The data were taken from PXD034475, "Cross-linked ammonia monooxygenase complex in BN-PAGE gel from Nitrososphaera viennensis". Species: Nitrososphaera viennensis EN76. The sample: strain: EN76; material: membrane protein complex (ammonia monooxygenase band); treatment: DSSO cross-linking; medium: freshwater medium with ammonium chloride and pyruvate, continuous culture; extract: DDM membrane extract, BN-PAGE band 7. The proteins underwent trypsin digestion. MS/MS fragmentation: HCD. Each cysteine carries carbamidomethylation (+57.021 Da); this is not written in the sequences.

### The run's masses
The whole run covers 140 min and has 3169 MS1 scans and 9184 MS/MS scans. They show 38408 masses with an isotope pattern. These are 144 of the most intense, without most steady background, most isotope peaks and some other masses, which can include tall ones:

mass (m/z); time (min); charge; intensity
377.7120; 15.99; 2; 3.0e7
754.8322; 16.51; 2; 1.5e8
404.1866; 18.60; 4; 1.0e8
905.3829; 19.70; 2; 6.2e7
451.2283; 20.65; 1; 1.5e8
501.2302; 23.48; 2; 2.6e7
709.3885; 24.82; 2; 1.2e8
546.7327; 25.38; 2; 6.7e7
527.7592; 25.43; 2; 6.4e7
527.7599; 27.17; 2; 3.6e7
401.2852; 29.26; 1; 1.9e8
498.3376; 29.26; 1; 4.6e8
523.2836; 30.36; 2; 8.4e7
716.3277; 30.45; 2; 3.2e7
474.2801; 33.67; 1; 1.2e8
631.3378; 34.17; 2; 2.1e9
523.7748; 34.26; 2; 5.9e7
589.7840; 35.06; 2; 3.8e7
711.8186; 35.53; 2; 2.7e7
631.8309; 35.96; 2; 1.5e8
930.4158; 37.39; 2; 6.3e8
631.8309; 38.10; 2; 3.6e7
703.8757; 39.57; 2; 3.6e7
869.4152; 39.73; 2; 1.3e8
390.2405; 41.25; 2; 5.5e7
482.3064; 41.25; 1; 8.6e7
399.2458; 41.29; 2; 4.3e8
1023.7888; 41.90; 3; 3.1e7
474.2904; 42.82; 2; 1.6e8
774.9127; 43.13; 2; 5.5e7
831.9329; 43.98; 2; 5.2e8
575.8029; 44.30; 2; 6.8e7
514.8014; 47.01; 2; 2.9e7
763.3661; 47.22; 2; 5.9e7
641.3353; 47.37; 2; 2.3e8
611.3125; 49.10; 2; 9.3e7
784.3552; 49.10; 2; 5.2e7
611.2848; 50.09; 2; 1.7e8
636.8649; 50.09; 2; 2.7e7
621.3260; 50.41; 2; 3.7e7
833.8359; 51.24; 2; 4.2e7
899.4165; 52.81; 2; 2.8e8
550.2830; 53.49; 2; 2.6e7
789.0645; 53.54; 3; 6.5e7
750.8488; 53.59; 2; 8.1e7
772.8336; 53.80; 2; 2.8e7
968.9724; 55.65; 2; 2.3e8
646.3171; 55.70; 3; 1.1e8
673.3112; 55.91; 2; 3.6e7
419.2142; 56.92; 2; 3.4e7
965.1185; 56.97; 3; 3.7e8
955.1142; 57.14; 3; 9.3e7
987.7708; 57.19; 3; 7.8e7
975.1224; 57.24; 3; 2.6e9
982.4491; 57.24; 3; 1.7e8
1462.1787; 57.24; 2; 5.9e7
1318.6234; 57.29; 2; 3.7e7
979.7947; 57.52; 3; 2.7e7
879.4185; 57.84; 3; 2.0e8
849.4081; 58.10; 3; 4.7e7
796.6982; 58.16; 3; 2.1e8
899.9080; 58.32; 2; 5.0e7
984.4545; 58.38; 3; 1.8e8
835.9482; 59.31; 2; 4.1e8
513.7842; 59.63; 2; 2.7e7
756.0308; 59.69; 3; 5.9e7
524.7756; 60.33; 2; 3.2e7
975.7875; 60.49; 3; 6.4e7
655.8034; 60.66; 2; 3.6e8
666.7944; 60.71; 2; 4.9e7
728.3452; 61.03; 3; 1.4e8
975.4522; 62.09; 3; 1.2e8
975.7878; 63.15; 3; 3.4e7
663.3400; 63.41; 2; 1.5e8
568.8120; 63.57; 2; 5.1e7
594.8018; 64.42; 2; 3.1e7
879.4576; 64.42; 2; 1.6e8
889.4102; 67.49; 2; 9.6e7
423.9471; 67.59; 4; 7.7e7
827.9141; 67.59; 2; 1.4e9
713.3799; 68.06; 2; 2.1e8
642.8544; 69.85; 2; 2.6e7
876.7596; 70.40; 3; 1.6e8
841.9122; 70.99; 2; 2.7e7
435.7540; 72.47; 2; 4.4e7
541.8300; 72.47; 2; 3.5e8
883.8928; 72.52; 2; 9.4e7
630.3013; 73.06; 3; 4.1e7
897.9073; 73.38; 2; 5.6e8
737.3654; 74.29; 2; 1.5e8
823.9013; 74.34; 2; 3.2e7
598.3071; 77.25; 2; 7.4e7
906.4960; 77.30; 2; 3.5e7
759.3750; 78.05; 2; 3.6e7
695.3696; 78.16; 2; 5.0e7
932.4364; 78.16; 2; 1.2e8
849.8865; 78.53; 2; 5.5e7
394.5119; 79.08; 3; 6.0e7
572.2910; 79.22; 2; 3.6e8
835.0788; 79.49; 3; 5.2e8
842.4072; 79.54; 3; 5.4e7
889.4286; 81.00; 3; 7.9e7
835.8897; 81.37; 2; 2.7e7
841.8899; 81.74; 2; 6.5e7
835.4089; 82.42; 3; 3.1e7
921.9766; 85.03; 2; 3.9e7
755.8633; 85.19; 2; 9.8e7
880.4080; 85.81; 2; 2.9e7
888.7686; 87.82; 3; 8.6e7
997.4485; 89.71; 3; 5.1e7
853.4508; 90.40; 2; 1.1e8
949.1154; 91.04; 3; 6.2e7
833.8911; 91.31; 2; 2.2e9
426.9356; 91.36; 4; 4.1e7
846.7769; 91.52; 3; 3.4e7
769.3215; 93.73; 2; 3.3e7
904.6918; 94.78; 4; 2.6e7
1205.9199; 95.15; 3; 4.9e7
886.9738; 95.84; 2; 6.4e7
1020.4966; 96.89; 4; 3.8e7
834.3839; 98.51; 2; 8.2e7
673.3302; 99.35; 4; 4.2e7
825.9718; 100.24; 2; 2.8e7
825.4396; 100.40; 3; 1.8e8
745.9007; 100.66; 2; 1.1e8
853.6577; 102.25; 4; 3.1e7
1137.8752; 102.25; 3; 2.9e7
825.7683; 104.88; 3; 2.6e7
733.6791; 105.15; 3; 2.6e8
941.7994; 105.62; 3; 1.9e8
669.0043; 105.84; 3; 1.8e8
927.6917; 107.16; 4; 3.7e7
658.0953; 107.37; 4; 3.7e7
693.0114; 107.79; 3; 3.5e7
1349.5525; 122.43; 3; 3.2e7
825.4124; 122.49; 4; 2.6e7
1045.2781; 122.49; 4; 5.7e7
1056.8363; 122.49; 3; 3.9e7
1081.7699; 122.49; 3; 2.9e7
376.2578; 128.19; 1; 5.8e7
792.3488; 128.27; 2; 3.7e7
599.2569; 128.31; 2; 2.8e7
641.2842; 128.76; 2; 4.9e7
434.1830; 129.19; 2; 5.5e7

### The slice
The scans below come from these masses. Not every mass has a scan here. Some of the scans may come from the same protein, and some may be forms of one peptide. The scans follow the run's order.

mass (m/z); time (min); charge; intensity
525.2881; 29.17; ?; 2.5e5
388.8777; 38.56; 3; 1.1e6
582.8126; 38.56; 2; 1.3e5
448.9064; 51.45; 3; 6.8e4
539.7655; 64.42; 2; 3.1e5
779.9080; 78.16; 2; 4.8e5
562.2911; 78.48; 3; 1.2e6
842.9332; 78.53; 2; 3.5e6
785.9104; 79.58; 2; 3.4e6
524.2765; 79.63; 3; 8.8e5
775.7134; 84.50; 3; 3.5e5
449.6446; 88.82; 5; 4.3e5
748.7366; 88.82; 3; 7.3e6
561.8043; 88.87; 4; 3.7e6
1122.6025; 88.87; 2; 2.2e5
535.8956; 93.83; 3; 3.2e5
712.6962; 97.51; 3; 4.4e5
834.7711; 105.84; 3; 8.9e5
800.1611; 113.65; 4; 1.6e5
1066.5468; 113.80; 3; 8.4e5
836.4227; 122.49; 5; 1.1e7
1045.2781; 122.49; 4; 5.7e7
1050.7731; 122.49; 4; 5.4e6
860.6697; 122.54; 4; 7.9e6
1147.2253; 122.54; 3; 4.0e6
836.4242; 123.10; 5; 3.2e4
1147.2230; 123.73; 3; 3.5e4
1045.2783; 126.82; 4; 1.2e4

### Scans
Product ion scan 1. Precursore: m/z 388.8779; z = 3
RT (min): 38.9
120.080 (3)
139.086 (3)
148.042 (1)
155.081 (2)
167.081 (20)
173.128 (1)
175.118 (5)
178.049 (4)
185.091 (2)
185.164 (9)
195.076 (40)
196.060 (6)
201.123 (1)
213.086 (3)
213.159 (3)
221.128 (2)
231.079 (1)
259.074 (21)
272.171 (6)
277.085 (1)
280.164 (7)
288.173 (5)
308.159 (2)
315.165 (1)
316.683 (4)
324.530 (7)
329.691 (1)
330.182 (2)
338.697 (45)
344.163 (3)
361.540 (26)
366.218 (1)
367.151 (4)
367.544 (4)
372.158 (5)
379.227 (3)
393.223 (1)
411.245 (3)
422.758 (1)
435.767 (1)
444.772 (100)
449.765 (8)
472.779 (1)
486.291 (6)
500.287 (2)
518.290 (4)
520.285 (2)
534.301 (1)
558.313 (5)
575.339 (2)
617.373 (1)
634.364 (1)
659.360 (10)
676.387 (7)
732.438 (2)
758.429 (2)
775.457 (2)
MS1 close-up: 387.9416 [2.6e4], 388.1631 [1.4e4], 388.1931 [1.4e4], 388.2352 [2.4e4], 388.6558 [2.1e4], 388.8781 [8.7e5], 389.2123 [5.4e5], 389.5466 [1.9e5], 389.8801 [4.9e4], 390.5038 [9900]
Peak annotations:
y1 +R: 175.118
y2 +P: 272.171
y4 +FR: 575.339
y4^2: 288.173
y5 +T: 676.387
y5^2: 338.697
y6 +V: 775.457
y7^2 +L: 444.772
y8^2 +M[Oxidation]: 518.290
b2 +EM[Oxidation]: 277.085
y3-NH3: 411.245
y4-NH3: 558.313
y5-NH3: 659.360
y5-H2O^2: 329.691
y5-NH3^2: 330.182
y6-NH3: 758.429
y6-H2O^2: 379.227
y7-H2O^2: 435.767
y8-CH4SO^2: 486.291
b2-CH4SO: 213.086
b2-H2O: 259.074
b3-H2O: 372.158
prec-CH4SO^3: 367.544
int VT-CO: 173.128
int LV-CO: 185.164
int VT: 201.123
int LV: 213.159
Imm-F: 120.080
Putative peptide: EM[Oxidation]LVTFRPR 0.99

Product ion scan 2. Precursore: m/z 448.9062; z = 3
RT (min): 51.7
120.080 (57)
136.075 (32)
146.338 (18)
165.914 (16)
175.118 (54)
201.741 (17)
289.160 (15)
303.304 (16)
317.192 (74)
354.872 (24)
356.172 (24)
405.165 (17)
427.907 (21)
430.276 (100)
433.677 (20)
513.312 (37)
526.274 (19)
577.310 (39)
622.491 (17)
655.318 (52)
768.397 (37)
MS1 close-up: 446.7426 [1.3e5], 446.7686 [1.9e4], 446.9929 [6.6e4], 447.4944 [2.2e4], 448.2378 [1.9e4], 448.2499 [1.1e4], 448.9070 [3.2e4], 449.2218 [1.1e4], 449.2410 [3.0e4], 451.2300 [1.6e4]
Peak annotations:
y1 +R: 175.118
y3 +AA: 317.192
y4 +I: 430.276
y5 +M[Oxidation]: 577.310
y5^2: 289.160
b3 +FAH: 356.172
b5 +GI: 526.274
b6 +E: 655.318
b7 +I: 768.397
y5-CH4SO: 513.312
Imm-F: 120.080
Putative peptide: FAHGIEIM[Oxidation]IAAR 0.99

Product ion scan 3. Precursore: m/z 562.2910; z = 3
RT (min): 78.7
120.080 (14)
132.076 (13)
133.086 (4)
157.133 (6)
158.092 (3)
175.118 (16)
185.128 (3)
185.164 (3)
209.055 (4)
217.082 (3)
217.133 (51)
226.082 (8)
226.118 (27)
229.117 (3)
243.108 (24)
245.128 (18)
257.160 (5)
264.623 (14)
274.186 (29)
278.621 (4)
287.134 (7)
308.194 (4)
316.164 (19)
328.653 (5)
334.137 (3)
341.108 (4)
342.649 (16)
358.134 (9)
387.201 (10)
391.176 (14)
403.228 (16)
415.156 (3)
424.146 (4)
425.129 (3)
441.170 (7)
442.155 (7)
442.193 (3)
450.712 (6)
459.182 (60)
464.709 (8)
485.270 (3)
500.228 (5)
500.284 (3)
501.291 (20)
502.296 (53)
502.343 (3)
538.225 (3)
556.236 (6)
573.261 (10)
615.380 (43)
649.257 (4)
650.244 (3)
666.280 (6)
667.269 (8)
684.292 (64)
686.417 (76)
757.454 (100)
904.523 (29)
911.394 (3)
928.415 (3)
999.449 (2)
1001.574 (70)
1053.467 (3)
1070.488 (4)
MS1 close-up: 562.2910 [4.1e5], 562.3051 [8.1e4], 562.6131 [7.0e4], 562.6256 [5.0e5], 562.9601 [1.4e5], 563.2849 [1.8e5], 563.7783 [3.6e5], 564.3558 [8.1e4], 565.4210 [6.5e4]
Peak annotations:
y1 +R: 175.118
y2 +V: 274.186
y3 +E: 403.228
y4 +V: 502.296
y5 +I: 615.380
y5^2: 308.194
y6 +A: 686.417
y7 +A: 757.454
y8 +F: 904.523
y9 +P: 1001.574
y9^2: 501.291
b2 +NQ: 243.108
b3 +D: 358.134
b4 +T: 459.182
b5 +P: 556.236
b6 +Q: 684.292
b8 +PF: 928.415
b9 +A: 999.449
b10 +A: 1070.488
y1-NH3: 158.092
y2-NH3: 257.160
y4-NH3: 485.270
b2-NH3: 226.082
b3-NH3: 341.108
b4-H2O: 441.170
b4-NH3: 442.155
b5-H2O: 538.225
b6-H2O: 666.280
b6-NH3: 667.269
b8-NH3: 911.394
b10-NH3: 1053.467
int AI-CO: 157.133
int AI: 185.128
int DT: 217.082
int PF-CO: 217.133
int PQ: 226.118
int VE: 229.117
int PF: 245.128
int PFA: 316.164
int PFAA: 387.201
int QDTP: 442.193
int PFAAI: 500.284
Imm-F: 120.080
Putative peptide: NQDTPQPFAAIVEVR 0.99

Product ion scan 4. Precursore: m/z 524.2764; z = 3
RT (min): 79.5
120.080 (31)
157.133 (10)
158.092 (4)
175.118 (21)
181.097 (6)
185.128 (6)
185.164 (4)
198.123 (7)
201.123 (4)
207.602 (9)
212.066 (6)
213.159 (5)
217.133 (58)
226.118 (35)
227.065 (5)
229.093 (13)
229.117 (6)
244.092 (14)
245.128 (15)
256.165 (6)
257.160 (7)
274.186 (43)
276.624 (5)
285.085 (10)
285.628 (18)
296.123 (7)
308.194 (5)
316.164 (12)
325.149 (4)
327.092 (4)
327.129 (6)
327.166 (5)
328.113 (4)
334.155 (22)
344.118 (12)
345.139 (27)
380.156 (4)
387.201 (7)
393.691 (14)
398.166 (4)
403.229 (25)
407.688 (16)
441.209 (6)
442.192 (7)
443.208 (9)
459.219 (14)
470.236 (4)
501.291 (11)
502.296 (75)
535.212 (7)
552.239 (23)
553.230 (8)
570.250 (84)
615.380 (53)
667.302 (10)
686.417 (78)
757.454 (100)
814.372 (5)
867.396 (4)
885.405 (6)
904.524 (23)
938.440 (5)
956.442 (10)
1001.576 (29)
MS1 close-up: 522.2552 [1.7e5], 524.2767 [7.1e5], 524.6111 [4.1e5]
Relative to scan 3, this peptide measures about 114.04 Da lighter. Recurring here: that scan's y4, y5, y5^2, y6, y7, y8, y9 and y9^2. Moved by the same mass: scan 3's b3 to 244.092 (b2 here), b4 to 345.139 (b3 here), b5 to 442.192 (b4 here), b6 to 570.250 (b5 here), b8 to 814.372 (b7 here).
Peak annotations:
y1 +R: 175.118
y2 +V: 274.186
y3 +E: 403.229
y4 +V: 502.296
y5 +I: 615.380
y5^2: 308.194
y6 +A: 686.417
y7 +A: 757.454
y8 +F: 904.524
y9 +P: 1001.576
y9^2: 501.291
b2 +QD: 244.092
b3 +T: 345.139
b4 +P: 442.192
b5 +Q: 570.250
b6 +P: 667.302
b7 +F: 814.372
b8 +A: 885.405
b9 +A: 956.442
y1-NH3: 158.092
y2-NH3: 257.160
b2-NH3: 227.065
b3-H2O: 327.129
b3-NH3: 328.113
b5-H2O: 552.239
b8-H2O: 867.396
b9-H2O: 938.440
int AI-CO: 157.133
int AI: 185.128
int IV-CO: 185.164
int PQ-CO: 198.123
int VE-CO: 201.123
int IV: 213.159
int PF-CO: 217.133
int PQ: 226.118
int VE: 229.117
int PF: 245.128
int AAI: 256.165
int PFA: 316.164
int TPQ: 327.166
int PFAA: 387.201
int PQPF: 470.236
Imm-F: 120.080
Putative peptide: QDTPQPFAAIVEVR 0.99

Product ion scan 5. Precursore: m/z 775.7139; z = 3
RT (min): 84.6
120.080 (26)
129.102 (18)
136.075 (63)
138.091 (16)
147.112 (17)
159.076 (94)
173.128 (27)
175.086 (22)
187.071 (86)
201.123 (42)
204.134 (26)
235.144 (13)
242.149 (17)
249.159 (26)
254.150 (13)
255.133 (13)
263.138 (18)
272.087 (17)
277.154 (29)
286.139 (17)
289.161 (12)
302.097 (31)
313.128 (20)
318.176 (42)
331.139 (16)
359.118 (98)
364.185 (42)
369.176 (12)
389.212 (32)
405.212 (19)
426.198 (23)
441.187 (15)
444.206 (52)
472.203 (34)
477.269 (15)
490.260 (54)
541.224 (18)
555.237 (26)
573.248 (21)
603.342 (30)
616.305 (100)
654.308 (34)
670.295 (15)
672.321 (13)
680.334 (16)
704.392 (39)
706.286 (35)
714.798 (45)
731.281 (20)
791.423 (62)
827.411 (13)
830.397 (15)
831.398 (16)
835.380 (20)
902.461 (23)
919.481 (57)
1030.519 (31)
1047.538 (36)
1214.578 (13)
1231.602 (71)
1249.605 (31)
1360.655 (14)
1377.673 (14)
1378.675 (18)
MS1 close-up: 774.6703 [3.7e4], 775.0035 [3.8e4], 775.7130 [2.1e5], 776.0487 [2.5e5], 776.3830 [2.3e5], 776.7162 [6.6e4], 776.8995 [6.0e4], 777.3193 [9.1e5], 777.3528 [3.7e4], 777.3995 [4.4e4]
Peak annotations:
y1 +K: 147.112
y2 +G: 204.134
y3 +N: 318.176
y4 +A: 389.212
y5 +T: 490.260
y6 +L: 603.342
y7 +T: 704.392
y8 +S: 791.423
y9 +Q: 919.481
y10 +Q: 1047.538
y11 +W[Oxidation]: 1249.605
y12 +Q: 1377.673
y14^2 +YL: 827.411
b2 +DA: 187.071
b3 +D: 302.097
b4 +G: 359.118
b5 +I: 472.203
b6 +T: 573.248
b7 +V: 672.321
b8 +Y: 835.380
y1-H2O: 129.102
y9-NH3: 902.461
y10-NH3: 1030.519
y11-H2O: 1231.602
y11-H2O^2: 616.305
y12-NH3: 1360.655
y12-H2O^2: 680.334
b6-H2O: 555.237
b7-H2O: 654.308
a2: 159.076
a5: 444.206
int TV-CO: 173.128
int TV: 201.123
int VY-CO: 235.144
int LQ: 242.149
int YL-CO: 249.159
int VY: 263.138
int YL: 277.154
int DGI: 286.139
int QW[Oxidation]: 331.139
int TVY: 364.185
int YLQ: 405.212
int ITVY: 477.269
Imm-Y: 136.075
y12 M+1: 1378.675
Putative peptide: DADGITVYLQW[Oxidation]QQSTLTANGK 0.90

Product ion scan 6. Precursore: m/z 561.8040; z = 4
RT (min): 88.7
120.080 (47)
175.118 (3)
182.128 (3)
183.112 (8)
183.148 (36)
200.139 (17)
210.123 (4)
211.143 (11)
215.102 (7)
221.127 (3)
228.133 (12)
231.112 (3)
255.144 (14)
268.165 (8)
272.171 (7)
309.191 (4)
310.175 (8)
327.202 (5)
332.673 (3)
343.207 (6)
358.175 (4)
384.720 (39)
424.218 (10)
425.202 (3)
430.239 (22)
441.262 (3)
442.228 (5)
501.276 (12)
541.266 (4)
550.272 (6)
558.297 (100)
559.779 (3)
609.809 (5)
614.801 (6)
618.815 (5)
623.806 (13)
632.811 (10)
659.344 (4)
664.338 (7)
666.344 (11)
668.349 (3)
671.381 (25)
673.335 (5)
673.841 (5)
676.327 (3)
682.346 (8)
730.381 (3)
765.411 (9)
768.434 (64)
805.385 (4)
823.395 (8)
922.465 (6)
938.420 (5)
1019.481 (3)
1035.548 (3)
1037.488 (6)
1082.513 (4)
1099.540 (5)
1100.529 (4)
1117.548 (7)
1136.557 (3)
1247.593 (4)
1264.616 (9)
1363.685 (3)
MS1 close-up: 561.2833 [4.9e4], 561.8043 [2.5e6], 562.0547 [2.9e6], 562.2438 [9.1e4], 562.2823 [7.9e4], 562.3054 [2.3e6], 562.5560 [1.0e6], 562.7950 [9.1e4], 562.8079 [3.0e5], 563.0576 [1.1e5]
Peak annotations:
y1 +R: 175.118
y2 +P: 272.171
y3 +A: 343.207
y4 +S: 430.239
y5 +A: 501.276
y6 +G: 558.297
y7 +I: 671.381
y8 +P: 768.434
y8^2: 384.720
y9^2 +L: 441.262
b2 +QV: 228.133
b3 +V: 327.202
b4 +D: 442.228
b10: 1117.548
b11 +F: 1264.616
b11^2: 632.811
b12 +V: 1363.685
b12^2: 682.346
b20^2: 1035.548
y2-NH3: 255.144
y6-NH3: 541.266
b2-H2O: 210.123
b3-H2O: 309.191
b3-NH3: 310.175
b4-H2O: 424.218
b4-NH3: 425.202
b10-H2O: 1099.540
b10-NH3: 1100.529
b10-H2O^2: 550.272
b11-NH3: 1247.593
b11-H2O^2: 623.806
b12-H2O^2: 673.335
b13-NH3^2: 730.381
a2: 200.139
int LP-CO: 183.148
int LP: 211.143
int VD: 215.102
int PIG: 268.165
int PSKDFT: 676.327
Imm-F: 120.080
b12-H2O^2 M+1: 673.841
Putative peptide: QVVDPSKDFTFVLPIGASAPR 0.99

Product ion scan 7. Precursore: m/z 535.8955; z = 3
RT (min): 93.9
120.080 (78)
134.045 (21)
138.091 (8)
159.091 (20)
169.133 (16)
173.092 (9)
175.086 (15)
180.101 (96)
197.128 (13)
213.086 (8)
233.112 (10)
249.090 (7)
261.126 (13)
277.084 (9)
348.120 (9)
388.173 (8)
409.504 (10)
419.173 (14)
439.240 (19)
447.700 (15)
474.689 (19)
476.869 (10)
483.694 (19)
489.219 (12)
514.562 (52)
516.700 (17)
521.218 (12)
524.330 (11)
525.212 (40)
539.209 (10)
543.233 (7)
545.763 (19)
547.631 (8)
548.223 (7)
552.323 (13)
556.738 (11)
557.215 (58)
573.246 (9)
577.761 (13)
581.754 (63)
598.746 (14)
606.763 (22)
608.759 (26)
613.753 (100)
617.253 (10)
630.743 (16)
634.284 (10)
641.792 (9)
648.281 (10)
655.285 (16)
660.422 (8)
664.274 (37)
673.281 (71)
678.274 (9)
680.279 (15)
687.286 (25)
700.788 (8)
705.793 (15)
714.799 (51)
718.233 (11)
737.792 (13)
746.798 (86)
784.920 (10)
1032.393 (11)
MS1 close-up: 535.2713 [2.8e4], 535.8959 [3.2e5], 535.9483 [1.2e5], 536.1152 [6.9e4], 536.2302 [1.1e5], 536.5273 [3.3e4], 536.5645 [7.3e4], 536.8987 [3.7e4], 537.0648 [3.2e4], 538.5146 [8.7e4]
Peak annotations:
y1 +D: 134.045
y2 +V: 233.112
y6: 718.233
y9 +SNI: 1032.393
b2 +IM[Oxidation]: 261.126
b2-CH4SO: 197.128
prec-CH4SO^3: 514.562
Imm-F: 120.080
Putative peptide: IM[Oxidation]EAISNIANDFVD plus a calcium ion in place of two protons (+37.947 Da), site not determined 0.40; or none of these 0.60

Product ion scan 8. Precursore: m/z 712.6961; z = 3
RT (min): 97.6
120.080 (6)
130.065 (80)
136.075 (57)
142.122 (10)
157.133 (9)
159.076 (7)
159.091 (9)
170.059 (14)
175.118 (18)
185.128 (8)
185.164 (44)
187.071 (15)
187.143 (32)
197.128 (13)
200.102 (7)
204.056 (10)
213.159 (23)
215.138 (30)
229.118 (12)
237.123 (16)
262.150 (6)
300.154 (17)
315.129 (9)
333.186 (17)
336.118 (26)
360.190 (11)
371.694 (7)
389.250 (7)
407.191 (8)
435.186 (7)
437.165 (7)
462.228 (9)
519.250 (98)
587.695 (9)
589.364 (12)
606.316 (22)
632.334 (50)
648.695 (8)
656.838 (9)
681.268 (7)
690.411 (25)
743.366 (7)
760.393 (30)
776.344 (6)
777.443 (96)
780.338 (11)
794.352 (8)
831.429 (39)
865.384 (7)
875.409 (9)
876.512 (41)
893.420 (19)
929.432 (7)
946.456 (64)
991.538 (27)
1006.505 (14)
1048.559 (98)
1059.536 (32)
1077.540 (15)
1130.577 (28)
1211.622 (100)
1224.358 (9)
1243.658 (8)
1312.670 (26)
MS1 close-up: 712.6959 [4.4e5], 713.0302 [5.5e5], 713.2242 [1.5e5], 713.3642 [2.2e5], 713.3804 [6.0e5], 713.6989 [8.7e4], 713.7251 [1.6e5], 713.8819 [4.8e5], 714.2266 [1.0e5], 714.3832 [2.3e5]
Peak annotations:
y1 +R: 175.118
y2 +S: 262.150
y3 +A: 333.186
y4 +E: 462.228
y5 +G: 519.250
y6 +I: 632.334
y7 +Q: 760.393
y8 +A: 831.429
y9 +D: 946.456
y10 +I: 1059.536
y11 +A: 1130.577
y12 +L: 1243.658
b2 +LV: 213.159
b7: 780.338
b8 +L: 893.420
b9 +L: 1006.505
b10 +A: 1077.540
y7-NH3: 743.366
y7-H2O^2: 371.694
y9-NH3: 929.432
b8-H2O: 875.409
a2: 185.164
int LA-CO: 157.133
int AS: 159.076
int LA: 185.128
int DA: 187.071
int AQ: 200.102
int DL: 229.118
int AID: 300.154
int DAQ: 315.129
Imm-Y: 136.075
Putative peptide: LVSSYDDLLAIDAQIGEASR 0.99

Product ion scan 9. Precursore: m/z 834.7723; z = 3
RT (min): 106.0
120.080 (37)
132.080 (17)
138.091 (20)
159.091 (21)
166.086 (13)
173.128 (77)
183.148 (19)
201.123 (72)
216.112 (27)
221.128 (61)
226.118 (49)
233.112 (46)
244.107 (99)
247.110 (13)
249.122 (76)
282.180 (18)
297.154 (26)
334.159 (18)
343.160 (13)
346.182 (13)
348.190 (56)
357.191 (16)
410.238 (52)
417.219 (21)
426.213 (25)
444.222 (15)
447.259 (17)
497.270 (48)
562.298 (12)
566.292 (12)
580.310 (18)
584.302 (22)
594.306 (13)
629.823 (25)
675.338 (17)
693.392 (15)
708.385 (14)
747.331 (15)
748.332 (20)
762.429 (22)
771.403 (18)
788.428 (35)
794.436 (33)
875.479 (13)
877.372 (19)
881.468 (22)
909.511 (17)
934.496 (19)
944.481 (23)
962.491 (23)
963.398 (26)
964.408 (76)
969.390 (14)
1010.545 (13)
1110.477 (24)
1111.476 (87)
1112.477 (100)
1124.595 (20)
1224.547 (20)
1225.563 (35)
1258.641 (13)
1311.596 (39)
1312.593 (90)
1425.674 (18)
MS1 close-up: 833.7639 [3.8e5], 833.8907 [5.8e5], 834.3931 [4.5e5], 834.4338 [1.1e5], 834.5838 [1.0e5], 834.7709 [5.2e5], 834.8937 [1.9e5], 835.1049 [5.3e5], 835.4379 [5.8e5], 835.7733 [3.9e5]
Peak annotations:
y2 +VS[Formyl]: 233.112
y3 +T: 334.159
b2 +TF: 249.122
b3 +V: 348.190
b4 +V: 447.259
b6 +NN: 675.338
b7 +I: 788.428
b9 +SS: 962.491
b12 +PQA: 1258.641
b7-NH3: 771.403
b9-H2O: 944.481
a2: 221.128
a9: 934.496
int PIA: 282.180
int PQA: 297.154
int PQAL: 410.238
int PQALS: 497.270
Imm-F: 120.080
Putative peptide: TFVVNNISSPQALSPIAQSTITVS[Formyl] 0.35; or none of these 0.65

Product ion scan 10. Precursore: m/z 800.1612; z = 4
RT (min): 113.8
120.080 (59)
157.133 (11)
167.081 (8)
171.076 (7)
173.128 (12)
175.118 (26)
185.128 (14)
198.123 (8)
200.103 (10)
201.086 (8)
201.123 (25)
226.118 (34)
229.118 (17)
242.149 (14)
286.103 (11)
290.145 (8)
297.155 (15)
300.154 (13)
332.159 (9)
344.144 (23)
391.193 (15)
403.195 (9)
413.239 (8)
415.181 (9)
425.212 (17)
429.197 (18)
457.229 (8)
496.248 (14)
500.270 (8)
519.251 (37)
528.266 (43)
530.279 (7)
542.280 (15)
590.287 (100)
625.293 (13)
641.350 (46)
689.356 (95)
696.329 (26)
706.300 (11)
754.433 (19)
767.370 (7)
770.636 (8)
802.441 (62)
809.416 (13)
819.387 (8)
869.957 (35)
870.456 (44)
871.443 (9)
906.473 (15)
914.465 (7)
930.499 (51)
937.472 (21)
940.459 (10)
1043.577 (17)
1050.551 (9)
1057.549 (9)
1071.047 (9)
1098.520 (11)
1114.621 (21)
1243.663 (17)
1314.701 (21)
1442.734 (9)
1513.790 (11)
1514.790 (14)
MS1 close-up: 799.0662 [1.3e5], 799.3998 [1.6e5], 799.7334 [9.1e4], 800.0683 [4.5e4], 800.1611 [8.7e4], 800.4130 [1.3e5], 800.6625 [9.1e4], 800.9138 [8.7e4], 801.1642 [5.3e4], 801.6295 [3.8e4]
Peak annotations:
y1 +R: 175.118
y2 +D: 290.145
y3 +T: 391.193
y4 +Q: 519.251
y5 +A: 590.287
y6 +V: 689.356
y7 +L: 802.441
y8 +Q: 930.499
y9 +L: 1043.577
y10 +A: 1114.621
y11 +E: 1243.663
y12 +A: 1314.701
y14 +AQ: 1513.790
y16^2 +PQ: 869.957
y20^2: 1071.047
b2 +VE: 229.118
b3 +D: 344.144
b4 +L: 457.229
b5 +A: 528.266
b6 +I: 641.350
b7 +L: 754.433
a2: 201.123
a5: 500.270
int LA-CO: 157.133
int LA: 185.128
int PQ-CO: 198.123
int QA: 200.103
int AE: 201.086
int PQ: 226.118
int LQ: 242.149
int APQ: 297.155
int DLA: 300.154
int PSF: 332.159
int PSFA: 403.195
int DLAI: 413.239
int PQAQ: 425.212
int EDLA: 429.197
int PQAQA: 496.248
int PQAQAE: 625.293
Imm-F: 120.080
y16^2 M+1: 870.456
y14 M+1: 1514.790
Putative peptide: VEDLAILSTDPSFAPQAQAEALQLVAQTDR 0.99

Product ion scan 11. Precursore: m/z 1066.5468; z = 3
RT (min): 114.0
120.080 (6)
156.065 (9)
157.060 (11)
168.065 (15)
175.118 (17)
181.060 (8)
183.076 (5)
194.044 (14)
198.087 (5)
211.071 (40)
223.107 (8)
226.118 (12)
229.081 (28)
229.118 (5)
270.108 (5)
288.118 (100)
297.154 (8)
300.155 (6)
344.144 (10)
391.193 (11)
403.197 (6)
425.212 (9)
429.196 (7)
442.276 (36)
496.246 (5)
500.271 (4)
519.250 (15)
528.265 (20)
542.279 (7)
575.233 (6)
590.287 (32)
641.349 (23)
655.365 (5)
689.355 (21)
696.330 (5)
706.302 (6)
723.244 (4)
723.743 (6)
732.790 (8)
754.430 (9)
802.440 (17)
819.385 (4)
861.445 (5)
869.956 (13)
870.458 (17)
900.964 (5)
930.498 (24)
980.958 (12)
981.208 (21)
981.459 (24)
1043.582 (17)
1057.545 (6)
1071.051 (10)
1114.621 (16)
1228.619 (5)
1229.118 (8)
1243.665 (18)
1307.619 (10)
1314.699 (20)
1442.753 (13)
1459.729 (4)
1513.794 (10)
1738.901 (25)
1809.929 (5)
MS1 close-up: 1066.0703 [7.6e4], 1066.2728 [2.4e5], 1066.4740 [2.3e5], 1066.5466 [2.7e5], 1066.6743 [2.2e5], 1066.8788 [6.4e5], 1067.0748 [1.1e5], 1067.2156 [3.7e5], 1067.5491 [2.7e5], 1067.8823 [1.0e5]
Same neutral mass as scan 10, in a different charge state and at about the same time. The peaks in common include that scan's y8, y9, y10, y11, y12, y14, y16^2 and y20^2.
Peak annotations:
y1 +R: 175.118
y3 +TD: 391.193
y4 +Q: 519.250
y5 +A: 590.287
y6 +V: 689.355
y7 +L: 802.440
y8 +Q: 930.498
y9 +L: 1043.582
y10 +A: 1114.621
y11 +E: 1243.665
y12 +A: 1314.699
y13 +Q: 1442.753
y14 +A: 1513.794
y16 +PQ: 1738.901
y16^2: 869.956
y17 +A: 1809.929
y20^2 +PSF: 1071.051
b2 +VE: 229.118
b3 +D: 344.144
b5 +LA: 528.265
b6 +I: 641.349
b7 +L: 754.430
b10 +STD: 1057.545
b14: 1459.729
y16-NH3^2: 861.445
a5: 500.271
int PQ: 226.118
int APQ: 297.154
int DLA: 300.155
int PSFA: 403.197
int PQAQ: 425.212
int EDLA: 429.196
Imm-F: 120.080
y16^2 M+1: 870.458
Putative peptide: VEDLAILSTDPSFAPQAQAEALQLVAQTDR 0.99

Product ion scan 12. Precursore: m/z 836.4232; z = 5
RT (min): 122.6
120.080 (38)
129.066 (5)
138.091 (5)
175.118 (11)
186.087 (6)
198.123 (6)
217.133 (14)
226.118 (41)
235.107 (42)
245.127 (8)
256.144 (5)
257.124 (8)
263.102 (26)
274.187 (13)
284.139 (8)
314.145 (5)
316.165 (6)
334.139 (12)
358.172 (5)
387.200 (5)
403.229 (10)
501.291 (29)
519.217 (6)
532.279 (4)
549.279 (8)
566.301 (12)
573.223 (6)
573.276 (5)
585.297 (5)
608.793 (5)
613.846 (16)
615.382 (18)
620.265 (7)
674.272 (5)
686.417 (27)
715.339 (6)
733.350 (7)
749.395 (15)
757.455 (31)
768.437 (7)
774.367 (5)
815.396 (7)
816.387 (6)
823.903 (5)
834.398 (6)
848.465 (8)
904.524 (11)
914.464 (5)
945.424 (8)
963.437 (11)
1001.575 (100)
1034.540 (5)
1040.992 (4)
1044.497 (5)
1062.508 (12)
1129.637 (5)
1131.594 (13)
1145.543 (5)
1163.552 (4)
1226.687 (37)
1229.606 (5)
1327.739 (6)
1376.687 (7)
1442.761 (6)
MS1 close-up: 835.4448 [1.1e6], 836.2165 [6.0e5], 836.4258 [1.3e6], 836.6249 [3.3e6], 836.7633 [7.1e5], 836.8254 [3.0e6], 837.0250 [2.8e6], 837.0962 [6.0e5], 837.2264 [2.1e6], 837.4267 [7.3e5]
Compared with scan 3, the neutral mass is about 2493.23 Da heavier. Shared peaks include scan 3's y2, y3, y5, y6, y7, y8, y9 and y9^2.
Peak annotations:
y1 +R: 175.118
y2 +V: 274.187
y3 +E: 403.229
y5 +IV: 615.382
y6 +A: 686.417
y7 +A: 757.455
y8 +F: 904.524
y9 +P: 1001.575
y9^2: 501.291
y10 +Q: 1129.637
y11 +P: 1226.687
y11^2: 613.846
y12 +T: 1327.739
y13 +D: 1442.761
b2 +DF: 263.102
b3 +A: 334.139
b5 +GQ: 519.217
b6 +T: 620.265
b7 +L: 733.350
b8 +T: 834.398
b9 +E: 963.437
b10 +V: 1062.508
b11 +T: 1163.552
b7-H2O: 715.339
b8-H2O: 816.387
b9-H2O: 945.424
b10-H2O: 1044.497
b11-H2O: 1145.543
a2: 235.107
int AG: 129.066
int GQ: 186.087
int PQ-CO: 198.123
int PF-CO: 217.133
int PQ: 226.118
int PF: 245.127
int QQ: 257.124
int GQQ: 314.145
int PFA: 316.165
int AGQT: 358.172
int PFAA: 387.200
Imm-F: 120.080
Putative peptide: DFAGQTLTEVTAGQQVFLSTAITNNQDTPQPFAAIVEVR 0.99

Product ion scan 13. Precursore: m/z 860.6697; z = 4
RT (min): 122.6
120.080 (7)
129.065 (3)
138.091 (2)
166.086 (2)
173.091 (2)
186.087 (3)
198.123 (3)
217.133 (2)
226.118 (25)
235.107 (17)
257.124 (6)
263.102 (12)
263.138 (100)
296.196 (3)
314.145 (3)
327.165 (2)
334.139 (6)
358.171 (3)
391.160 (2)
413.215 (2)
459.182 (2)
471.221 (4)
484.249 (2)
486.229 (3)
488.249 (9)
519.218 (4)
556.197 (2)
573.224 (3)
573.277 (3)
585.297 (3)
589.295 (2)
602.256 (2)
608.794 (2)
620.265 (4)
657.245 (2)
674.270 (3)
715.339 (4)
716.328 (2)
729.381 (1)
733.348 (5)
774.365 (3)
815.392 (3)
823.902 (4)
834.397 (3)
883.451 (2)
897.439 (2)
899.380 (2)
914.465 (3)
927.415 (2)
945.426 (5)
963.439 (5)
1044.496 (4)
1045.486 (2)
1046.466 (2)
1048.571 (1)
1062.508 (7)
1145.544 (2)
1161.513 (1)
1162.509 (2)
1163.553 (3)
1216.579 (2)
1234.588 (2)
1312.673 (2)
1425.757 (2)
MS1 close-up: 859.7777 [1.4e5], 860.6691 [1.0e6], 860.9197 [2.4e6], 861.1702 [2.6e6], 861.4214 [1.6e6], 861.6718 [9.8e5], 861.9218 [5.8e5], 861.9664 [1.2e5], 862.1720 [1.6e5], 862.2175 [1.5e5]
Relative to scan 12, this peptide measures about 738.43 Da lighter. Recurring here: that scan's b3, b5, b6, b7, b8, b9, b10 and b11. Moved by the same mass: that scan's y9 to 263.138 (y2 here), y11 to 488.249 (y4 here), y12 to 589.295 (y5 here).
Peak annotations:
y1 +F: 166.086
y2 +P: 263.138
y4 +PQ: 488.249
y5 +T: 589.295
y10: 1161.513
b2 +DF: 263.102
b3 +A: 334.139
b4 +G: 391.160
b5 +Q: 519.218
b6 +T: 620.265
b7 +L: 733.348
b8 +T: 834.397
b9 +E: 963.439
b10 +V: 1062.508
b11 +T: 1163.553
b12 +A: 1234.588
y4-NH3: 471.221
b6-H2O: 602.256
b7-H2O: 715.339
b7-NH3: 716.328
b9-H2O: 945.426
b10-H2O: 1044.496
b10-NH3: 1045.486
b11-H2O: 1145.544
b12-H2O: 1216.579
a2: 235.107
int AG: 129.065
int TA: 173.091
int GQ: 186.087
int PQ-CO: 198.123
int PQ: 226.118
int QQ: 257.124
int GQQ: 314.145
int TPQ: 327.165
int AGQT: 358.171
int GQQV: 413.215
int NQDT: 459.182
Imm-F: 120.080
y10 M+1: 1162.509
Putative peptide: DFAGQTLTEVTAGQQVFLSTAITNNQDTPQPF 0.99

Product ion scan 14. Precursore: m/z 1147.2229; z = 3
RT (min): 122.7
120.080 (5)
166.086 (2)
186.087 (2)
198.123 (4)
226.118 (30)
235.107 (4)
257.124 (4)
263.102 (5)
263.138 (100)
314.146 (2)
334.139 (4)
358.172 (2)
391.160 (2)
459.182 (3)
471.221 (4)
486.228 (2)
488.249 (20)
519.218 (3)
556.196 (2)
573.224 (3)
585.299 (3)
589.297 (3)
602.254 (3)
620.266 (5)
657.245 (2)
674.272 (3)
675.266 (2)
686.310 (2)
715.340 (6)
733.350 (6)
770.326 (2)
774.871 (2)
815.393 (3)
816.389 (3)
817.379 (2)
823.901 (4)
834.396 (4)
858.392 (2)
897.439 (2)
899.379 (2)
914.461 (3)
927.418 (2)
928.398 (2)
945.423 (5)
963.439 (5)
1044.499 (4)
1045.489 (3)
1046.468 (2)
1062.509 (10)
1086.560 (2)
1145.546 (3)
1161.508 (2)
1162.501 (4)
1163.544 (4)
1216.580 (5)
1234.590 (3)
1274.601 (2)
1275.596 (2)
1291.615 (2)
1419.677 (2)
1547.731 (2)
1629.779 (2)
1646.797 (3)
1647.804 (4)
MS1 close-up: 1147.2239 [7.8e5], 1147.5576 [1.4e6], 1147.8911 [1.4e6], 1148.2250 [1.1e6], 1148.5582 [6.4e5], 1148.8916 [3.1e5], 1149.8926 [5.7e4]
The same neutral mass as scan 13, in a different charge state and at about the same time. Recurring here: scan 13's b10, b11, b12, y1, y2, y4, y5 and y10.
Peak annotations:
y1 +F: 166.086
y2 +P: 263.138
y4 +PQ: 488.249
y5 +T: 589.297
y10: 1161.508
y11 +I: 1274.601
b2 +DF: 263.102
b3 +A: 334.139
b4 +G: 391.160
b5 +Q: 519.218
b6 +T: 620.266
b7 +L: 733.350
b8 +T: 834.396
b9 +E: 963.439
b10 +V: 1062.509
b11 +T: 1163.544
b12 +A: 1234.590
b13 +G: 1291.615
b14 +Q: 1419.677
b15 +Q: 1547.731
b16 +V: 1646.797
y4-NH3: 471.221
y6-H2O: 686.310
b6-H2O: 602.254
b7-H2O: 715.340
b8-H2O: 816.389
b9-H2O: 945.423
b10-H2O: 1044.499
b10-NH3: 1045.489
b11-H2O: 1145.546
b12-H2O: 1216.580
b16-NH3: 1629.779
a2: 235.107
int GQ: 186.087
int PQ-CO: 198.123
int PQ: 226.118
int QQ: 257.124
int GQQ: 314.146
int AGQT: 358.172
int NQDT: 459.182
Imm-F: 120.080
y11 M+1: 1275.596
b16 M+1: 1647.804
Putative peptide: DFAGQTLTEVTAGQQVFLSTAITNNQDTPQPF 0.99

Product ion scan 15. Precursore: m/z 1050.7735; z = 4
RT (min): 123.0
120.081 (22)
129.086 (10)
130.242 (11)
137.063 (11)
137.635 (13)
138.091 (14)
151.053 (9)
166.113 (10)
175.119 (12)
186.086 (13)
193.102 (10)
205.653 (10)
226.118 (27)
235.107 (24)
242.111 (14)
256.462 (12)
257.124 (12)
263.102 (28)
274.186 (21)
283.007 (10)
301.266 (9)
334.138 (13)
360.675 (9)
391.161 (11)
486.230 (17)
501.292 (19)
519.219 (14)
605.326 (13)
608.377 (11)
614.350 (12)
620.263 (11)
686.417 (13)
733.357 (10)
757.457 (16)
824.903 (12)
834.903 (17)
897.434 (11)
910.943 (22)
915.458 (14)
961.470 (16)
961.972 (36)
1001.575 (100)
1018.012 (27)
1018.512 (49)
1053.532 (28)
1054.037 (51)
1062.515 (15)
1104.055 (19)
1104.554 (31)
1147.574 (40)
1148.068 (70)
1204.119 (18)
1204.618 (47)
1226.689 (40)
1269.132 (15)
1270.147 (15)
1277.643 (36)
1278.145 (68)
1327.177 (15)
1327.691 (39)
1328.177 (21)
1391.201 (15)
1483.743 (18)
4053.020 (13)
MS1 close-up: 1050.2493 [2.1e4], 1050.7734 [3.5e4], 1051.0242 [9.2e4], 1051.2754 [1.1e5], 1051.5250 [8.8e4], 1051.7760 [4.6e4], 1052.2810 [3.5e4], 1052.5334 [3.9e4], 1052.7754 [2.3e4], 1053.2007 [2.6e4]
Relative to scan 12, the neutral mass is about 21.99 Da heavier. Recurring here: that scan's b10, y1, y2, y6, y7, y9, y9^2 and y11.
Peak annotations:
y1 +R: 175.119
y2 +V: 274.186
y6: 686.417
y7 +A: 757.457
y9 +PF: 1001.575
y9^2: 501.292
y11 +PQ: 1226.689
y16^2: 910.943
y17^2 +T: 961.470
y18^2 +I: 1018.012
y19^2 +A: 1053.532
y20^2 +T: 1104.055
y21^2 +S: 1147.574
y22^2 +L: 1204.119
y23^2 +F: 1277.643
y24^2 +V: 1327.177
y25^2 +Q: 1391.201
y27^2 +GQ: 1483.743
b2 +DF: 263.102
b3 +A: 334.138
b4 +G: 391.161
b5 +Q: 519.219
b6 +T: 620.263
b7 +L: 733.357
b10 +TEV: 1062.515
y2-NH3^2: 129.086
y23-NH3^2: 1269.132
a2: 235.107
int GQ: 186.086
int PQ: 226.118
int QQ: 257.124
Imm-F: 120.081
y17^2 M+1: 961.972
y18^2 M+1: 1018.512
y19^2 M+1: 1054.037
y20^2 M+1: 1104.554
y21^2 M+1: 1148.068
y22^2 M+1: 1204.618
y23^2 M+1: 1278.145
Putative peptide: DFAGQTLTEVTAGQQVFLSTAITNNQDTPQPFAAIVEVR + a sodium ion in place of a proton (+21.982 Da) (site open) 0.90

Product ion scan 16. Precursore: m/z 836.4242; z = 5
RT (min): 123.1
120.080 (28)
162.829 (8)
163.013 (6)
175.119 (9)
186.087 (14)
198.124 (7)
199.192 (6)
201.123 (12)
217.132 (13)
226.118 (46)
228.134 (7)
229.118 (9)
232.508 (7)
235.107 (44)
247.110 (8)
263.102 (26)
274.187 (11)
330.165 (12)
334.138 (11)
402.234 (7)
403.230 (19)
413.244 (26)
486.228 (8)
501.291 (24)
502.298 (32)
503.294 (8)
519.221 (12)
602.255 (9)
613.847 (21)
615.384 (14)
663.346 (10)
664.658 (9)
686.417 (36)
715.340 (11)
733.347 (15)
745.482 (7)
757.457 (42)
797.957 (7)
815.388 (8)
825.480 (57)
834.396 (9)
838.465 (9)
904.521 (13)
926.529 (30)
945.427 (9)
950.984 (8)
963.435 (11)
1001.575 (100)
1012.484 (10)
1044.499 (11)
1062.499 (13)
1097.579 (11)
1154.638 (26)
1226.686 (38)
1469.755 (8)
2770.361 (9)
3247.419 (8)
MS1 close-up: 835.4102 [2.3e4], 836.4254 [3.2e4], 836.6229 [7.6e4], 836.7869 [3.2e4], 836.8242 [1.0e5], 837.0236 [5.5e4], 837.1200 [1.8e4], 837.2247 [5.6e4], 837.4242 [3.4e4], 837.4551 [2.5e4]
The same precursor as scan 12. Shared peaks include scan 12's y5, y6, y7, y8, y9, y9^2, y11 and y11^2.
Peak annotations:
y1 +R: 175.119
y2 +V: 274.187
y3 +E: 403.230
y4 +V: 502.298
y5 +I: 615.384
y6 +A: 686.417
y7 +A: 757.457
y8 +F: 904.521
y9 +P: 1001.575
y9^2: 501.291
y11 +PQ: 1226.686
y11^2: 613.847
b2 +DF: 263.102
b3 +A: 334.138
b5 +GQ: 519.221
b7 +TL: 733.347
b8 +T: 834.396
b9 +E: 963.435
b10 +V: 1062.499
b6-H2O: 602.255
b7-H2O: 715.340
b9-H2O: 945.427
b10-H2O: 1044.499
a2: 235.107
int GQ: 186.087
int PQ-CO: 198.124
int VT: 201.123
int PQ: 226.118
int QV: 228.134
int EV: 229.118
int TEV: 330.165
Imm-F: 120.080
Putative peptide: DFAGQTLTEVTAGQQVFLSTAITNNQDTPQPFAAIVEVR 0.90

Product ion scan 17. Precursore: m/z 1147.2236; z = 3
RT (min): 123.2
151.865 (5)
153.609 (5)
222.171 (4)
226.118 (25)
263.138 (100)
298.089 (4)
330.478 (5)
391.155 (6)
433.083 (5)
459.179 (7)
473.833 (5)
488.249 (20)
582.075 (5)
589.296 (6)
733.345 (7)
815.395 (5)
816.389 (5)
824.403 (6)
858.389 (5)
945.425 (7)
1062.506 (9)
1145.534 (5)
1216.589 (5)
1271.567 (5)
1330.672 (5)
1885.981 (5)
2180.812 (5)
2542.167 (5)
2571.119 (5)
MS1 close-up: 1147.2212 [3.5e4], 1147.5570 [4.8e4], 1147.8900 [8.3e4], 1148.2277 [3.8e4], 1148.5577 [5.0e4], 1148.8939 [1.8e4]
The same neutral mass as scan 13, at another charge. Recurring here: that scan's b7, b10, y2, y4 and y5.
Peak annotations:
y2 +PF: 263.138
y4 +PQ: 488.249
y5 +T: 589.296
b7: 733.345
b10 +TEV: 1062.506
b8-H2O: 816.389
b9-H2O: 945.425
b11-H2O: 1145.534
b12-H2O: 1216.589
int PQ: 226.118
int NQDT: 459.179
Putative peptide: DFAGQTLTEVTAGQQVFLSTAITNNQDTPQPF 0.60; or none of these 0.40

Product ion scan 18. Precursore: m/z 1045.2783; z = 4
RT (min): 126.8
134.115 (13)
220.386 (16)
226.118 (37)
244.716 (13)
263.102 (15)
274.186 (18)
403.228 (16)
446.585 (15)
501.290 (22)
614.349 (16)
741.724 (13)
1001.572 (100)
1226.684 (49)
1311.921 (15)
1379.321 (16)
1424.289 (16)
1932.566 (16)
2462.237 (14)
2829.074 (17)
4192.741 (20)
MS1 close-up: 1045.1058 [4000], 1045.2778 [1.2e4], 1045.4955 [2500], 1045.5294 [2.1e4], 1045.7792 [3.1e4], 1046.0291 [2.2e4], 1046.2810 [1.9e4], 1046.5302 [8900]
The same neutral mass as scan 16, in a different charge state, but 4 min later. Shared peaks include scan 16's b2, y2, y3, y9, y9^2 and y11.
Peak annotations:
y2 +VR: 274.186
y3 +E: 403.228
y9: 1001.572
y9^2: 501.290
y11 +PQ: 1226.684
b2 +DF: 263.102
int PQ: 226.118
Putative peptide: DFAGQTLTEVTAGQQVFLSTAITNNQDTPQPFAAIVEVR 0.60; or none of these 0.40

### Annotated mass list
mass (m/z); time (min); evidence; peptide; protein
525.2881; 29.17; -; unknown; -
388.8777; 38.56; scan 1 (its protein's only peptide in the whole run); EM[Oxidation]LVTFRPR; Uncharacterized protein (A0A060HNA2) (rests on one peptide)
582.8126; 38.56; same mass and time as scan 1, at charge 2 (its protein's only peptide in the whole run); EM[Oxidation]LVTFRPR; Uncharacterized protein (A0A060HNA2) (rests on one peptide)
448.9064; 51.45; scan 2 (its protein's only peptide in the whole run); FAHGIEIM[Oxidation]IAAR; Major facilitator superfamily transporter (A0A060HJI2) (rests on one peptide)
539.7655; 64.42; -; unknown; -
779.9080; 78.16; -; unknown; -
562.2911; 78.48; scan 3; NQDTPQPFAAIVEVR; Uncharacterized protein (A0A060HS03)
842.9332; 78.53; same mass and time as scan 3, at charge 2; NQDTPQPFAAIVEVR; Uncharacterized protein (A0A060HS03)
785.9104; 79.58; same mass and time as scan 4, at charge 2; QDTPQPFAAIVEVR; Uncharacterized protein (A0A060HS03)
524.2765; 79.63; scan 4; QDTPQPFAAIVEVR; Uncharacterized protein (A0A060HS03)
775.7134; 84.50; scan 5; DADGITVYLQW[Oxidation]QQSTLTANGK; Uncharacterized protein (A0A060HS03)
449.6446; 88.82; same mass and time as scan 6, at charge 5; QVVDPSKDFTFVLPIGASAPR; Uncharacterized protein (A0A060HS03)
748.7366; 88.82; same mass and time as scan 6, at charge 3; QVVDPSKDFTFVLPIGASAPR; Uncharacterized protein (A0A060HS03)
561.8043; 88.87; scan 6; QVVDPSKDFTFVLPIGASAPR; Uncharacterized protein (A0A060HS03)
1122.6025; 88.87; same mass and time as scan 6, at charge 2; QVVDPSKDFTFVLPIGASAPR; Uncharacterized protein (A0A060HS03)
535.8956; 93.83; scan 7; IM[Oxidation]EAISNIANDFVD plus a calcium ion in place of two protons (+37.947 Da), site not determined (only a guess); Uncharacterized protein (A0A060HLC3), if the peptide is right
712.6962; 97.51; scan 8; LVSSYDDLLAIDAQIGEASR; Uncharacterized protein (A0A060HLC3)
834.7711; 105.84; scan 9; TFVVNNISSPQALSPIAQSTITVS[Formyl] (only a guess); Uncharacterized protein (A0A060HS03), if the peptide is right
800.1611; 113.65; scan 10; VEDLAILSTDPSFAPQAQAEALQLVAQTDR; Uncharacterized protein (A0A060HLC3)
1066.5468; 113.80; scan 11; VEDLAILSTDPSFAPQAQAEALQLVAQTDR; Uncharacterized protein (A0A060HLC3)
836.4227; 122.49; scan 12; DFAGQTLTEVTAGQQVFLSTAITNNQDTPQPFAAIVEVR; Uncharacterized protein (A0A060HS03)
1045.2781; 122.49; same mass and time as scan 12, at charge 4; DFAGQTLTEVTAGQQVFLSTAITNNQDTPQPFAAIVEVR; Uncharacterized protein (A0A060HS03)
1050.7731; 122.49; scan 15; DFAGQTLTEVTAGQQVFLSTAITNNQDTPQPFAAIVEVR plus a sodium ion in place of a proton (+21.982 Da), site not determined; Uncharacterized protein (A0A060HS03)
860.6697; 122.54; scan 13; DFAGQTLTEVTAGQQVFLSTAITNNQDTPQPF; Uncharacterized protein (A0A060HS03)
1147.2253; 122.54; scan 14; DFAGQTLTEVTAGQQVFLSTAITNNQDTPQPF; Uncharacterized protein (A0A060HS03)
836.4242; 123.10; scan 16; DFAGQTLTEVTAGQQVFLSTAITNNQDTPQPFAAIVEVR; Uncharacterized protein (A0A060HS03)
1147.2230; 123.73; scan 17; DFAGQTLTEVTAGQQVFLSTAITNNQDTPQPF (uncertain); Uncharacterized protein (A0A060HS03), if the peptide is right
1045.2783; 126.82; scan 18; DFAGQTLTEVTAGQQVFLSTAITNNQDTPQPFAAIVEVR (uncertain); Uncharacterized protein (A0A060HS03), if the peptide is right

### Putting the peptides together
- Scans 3, 4, 5, 6, 12, 13, 14, 15 and 16: 6 peptides of Uncharacterized protein (NVIE_016740, A0A060HS03). These scans cover residues 1068-1088 and 1101-1160 of its 1202 residues. Scans 9, 17 and 18 may belong here too.
- Scans 8, 10 and 11: 2 peptides of Uncharacterized protein (NVIE_017570, A0A060HLC3). These scans cover residues 178-227 of its 554 residues. Scan 7 may belong here too.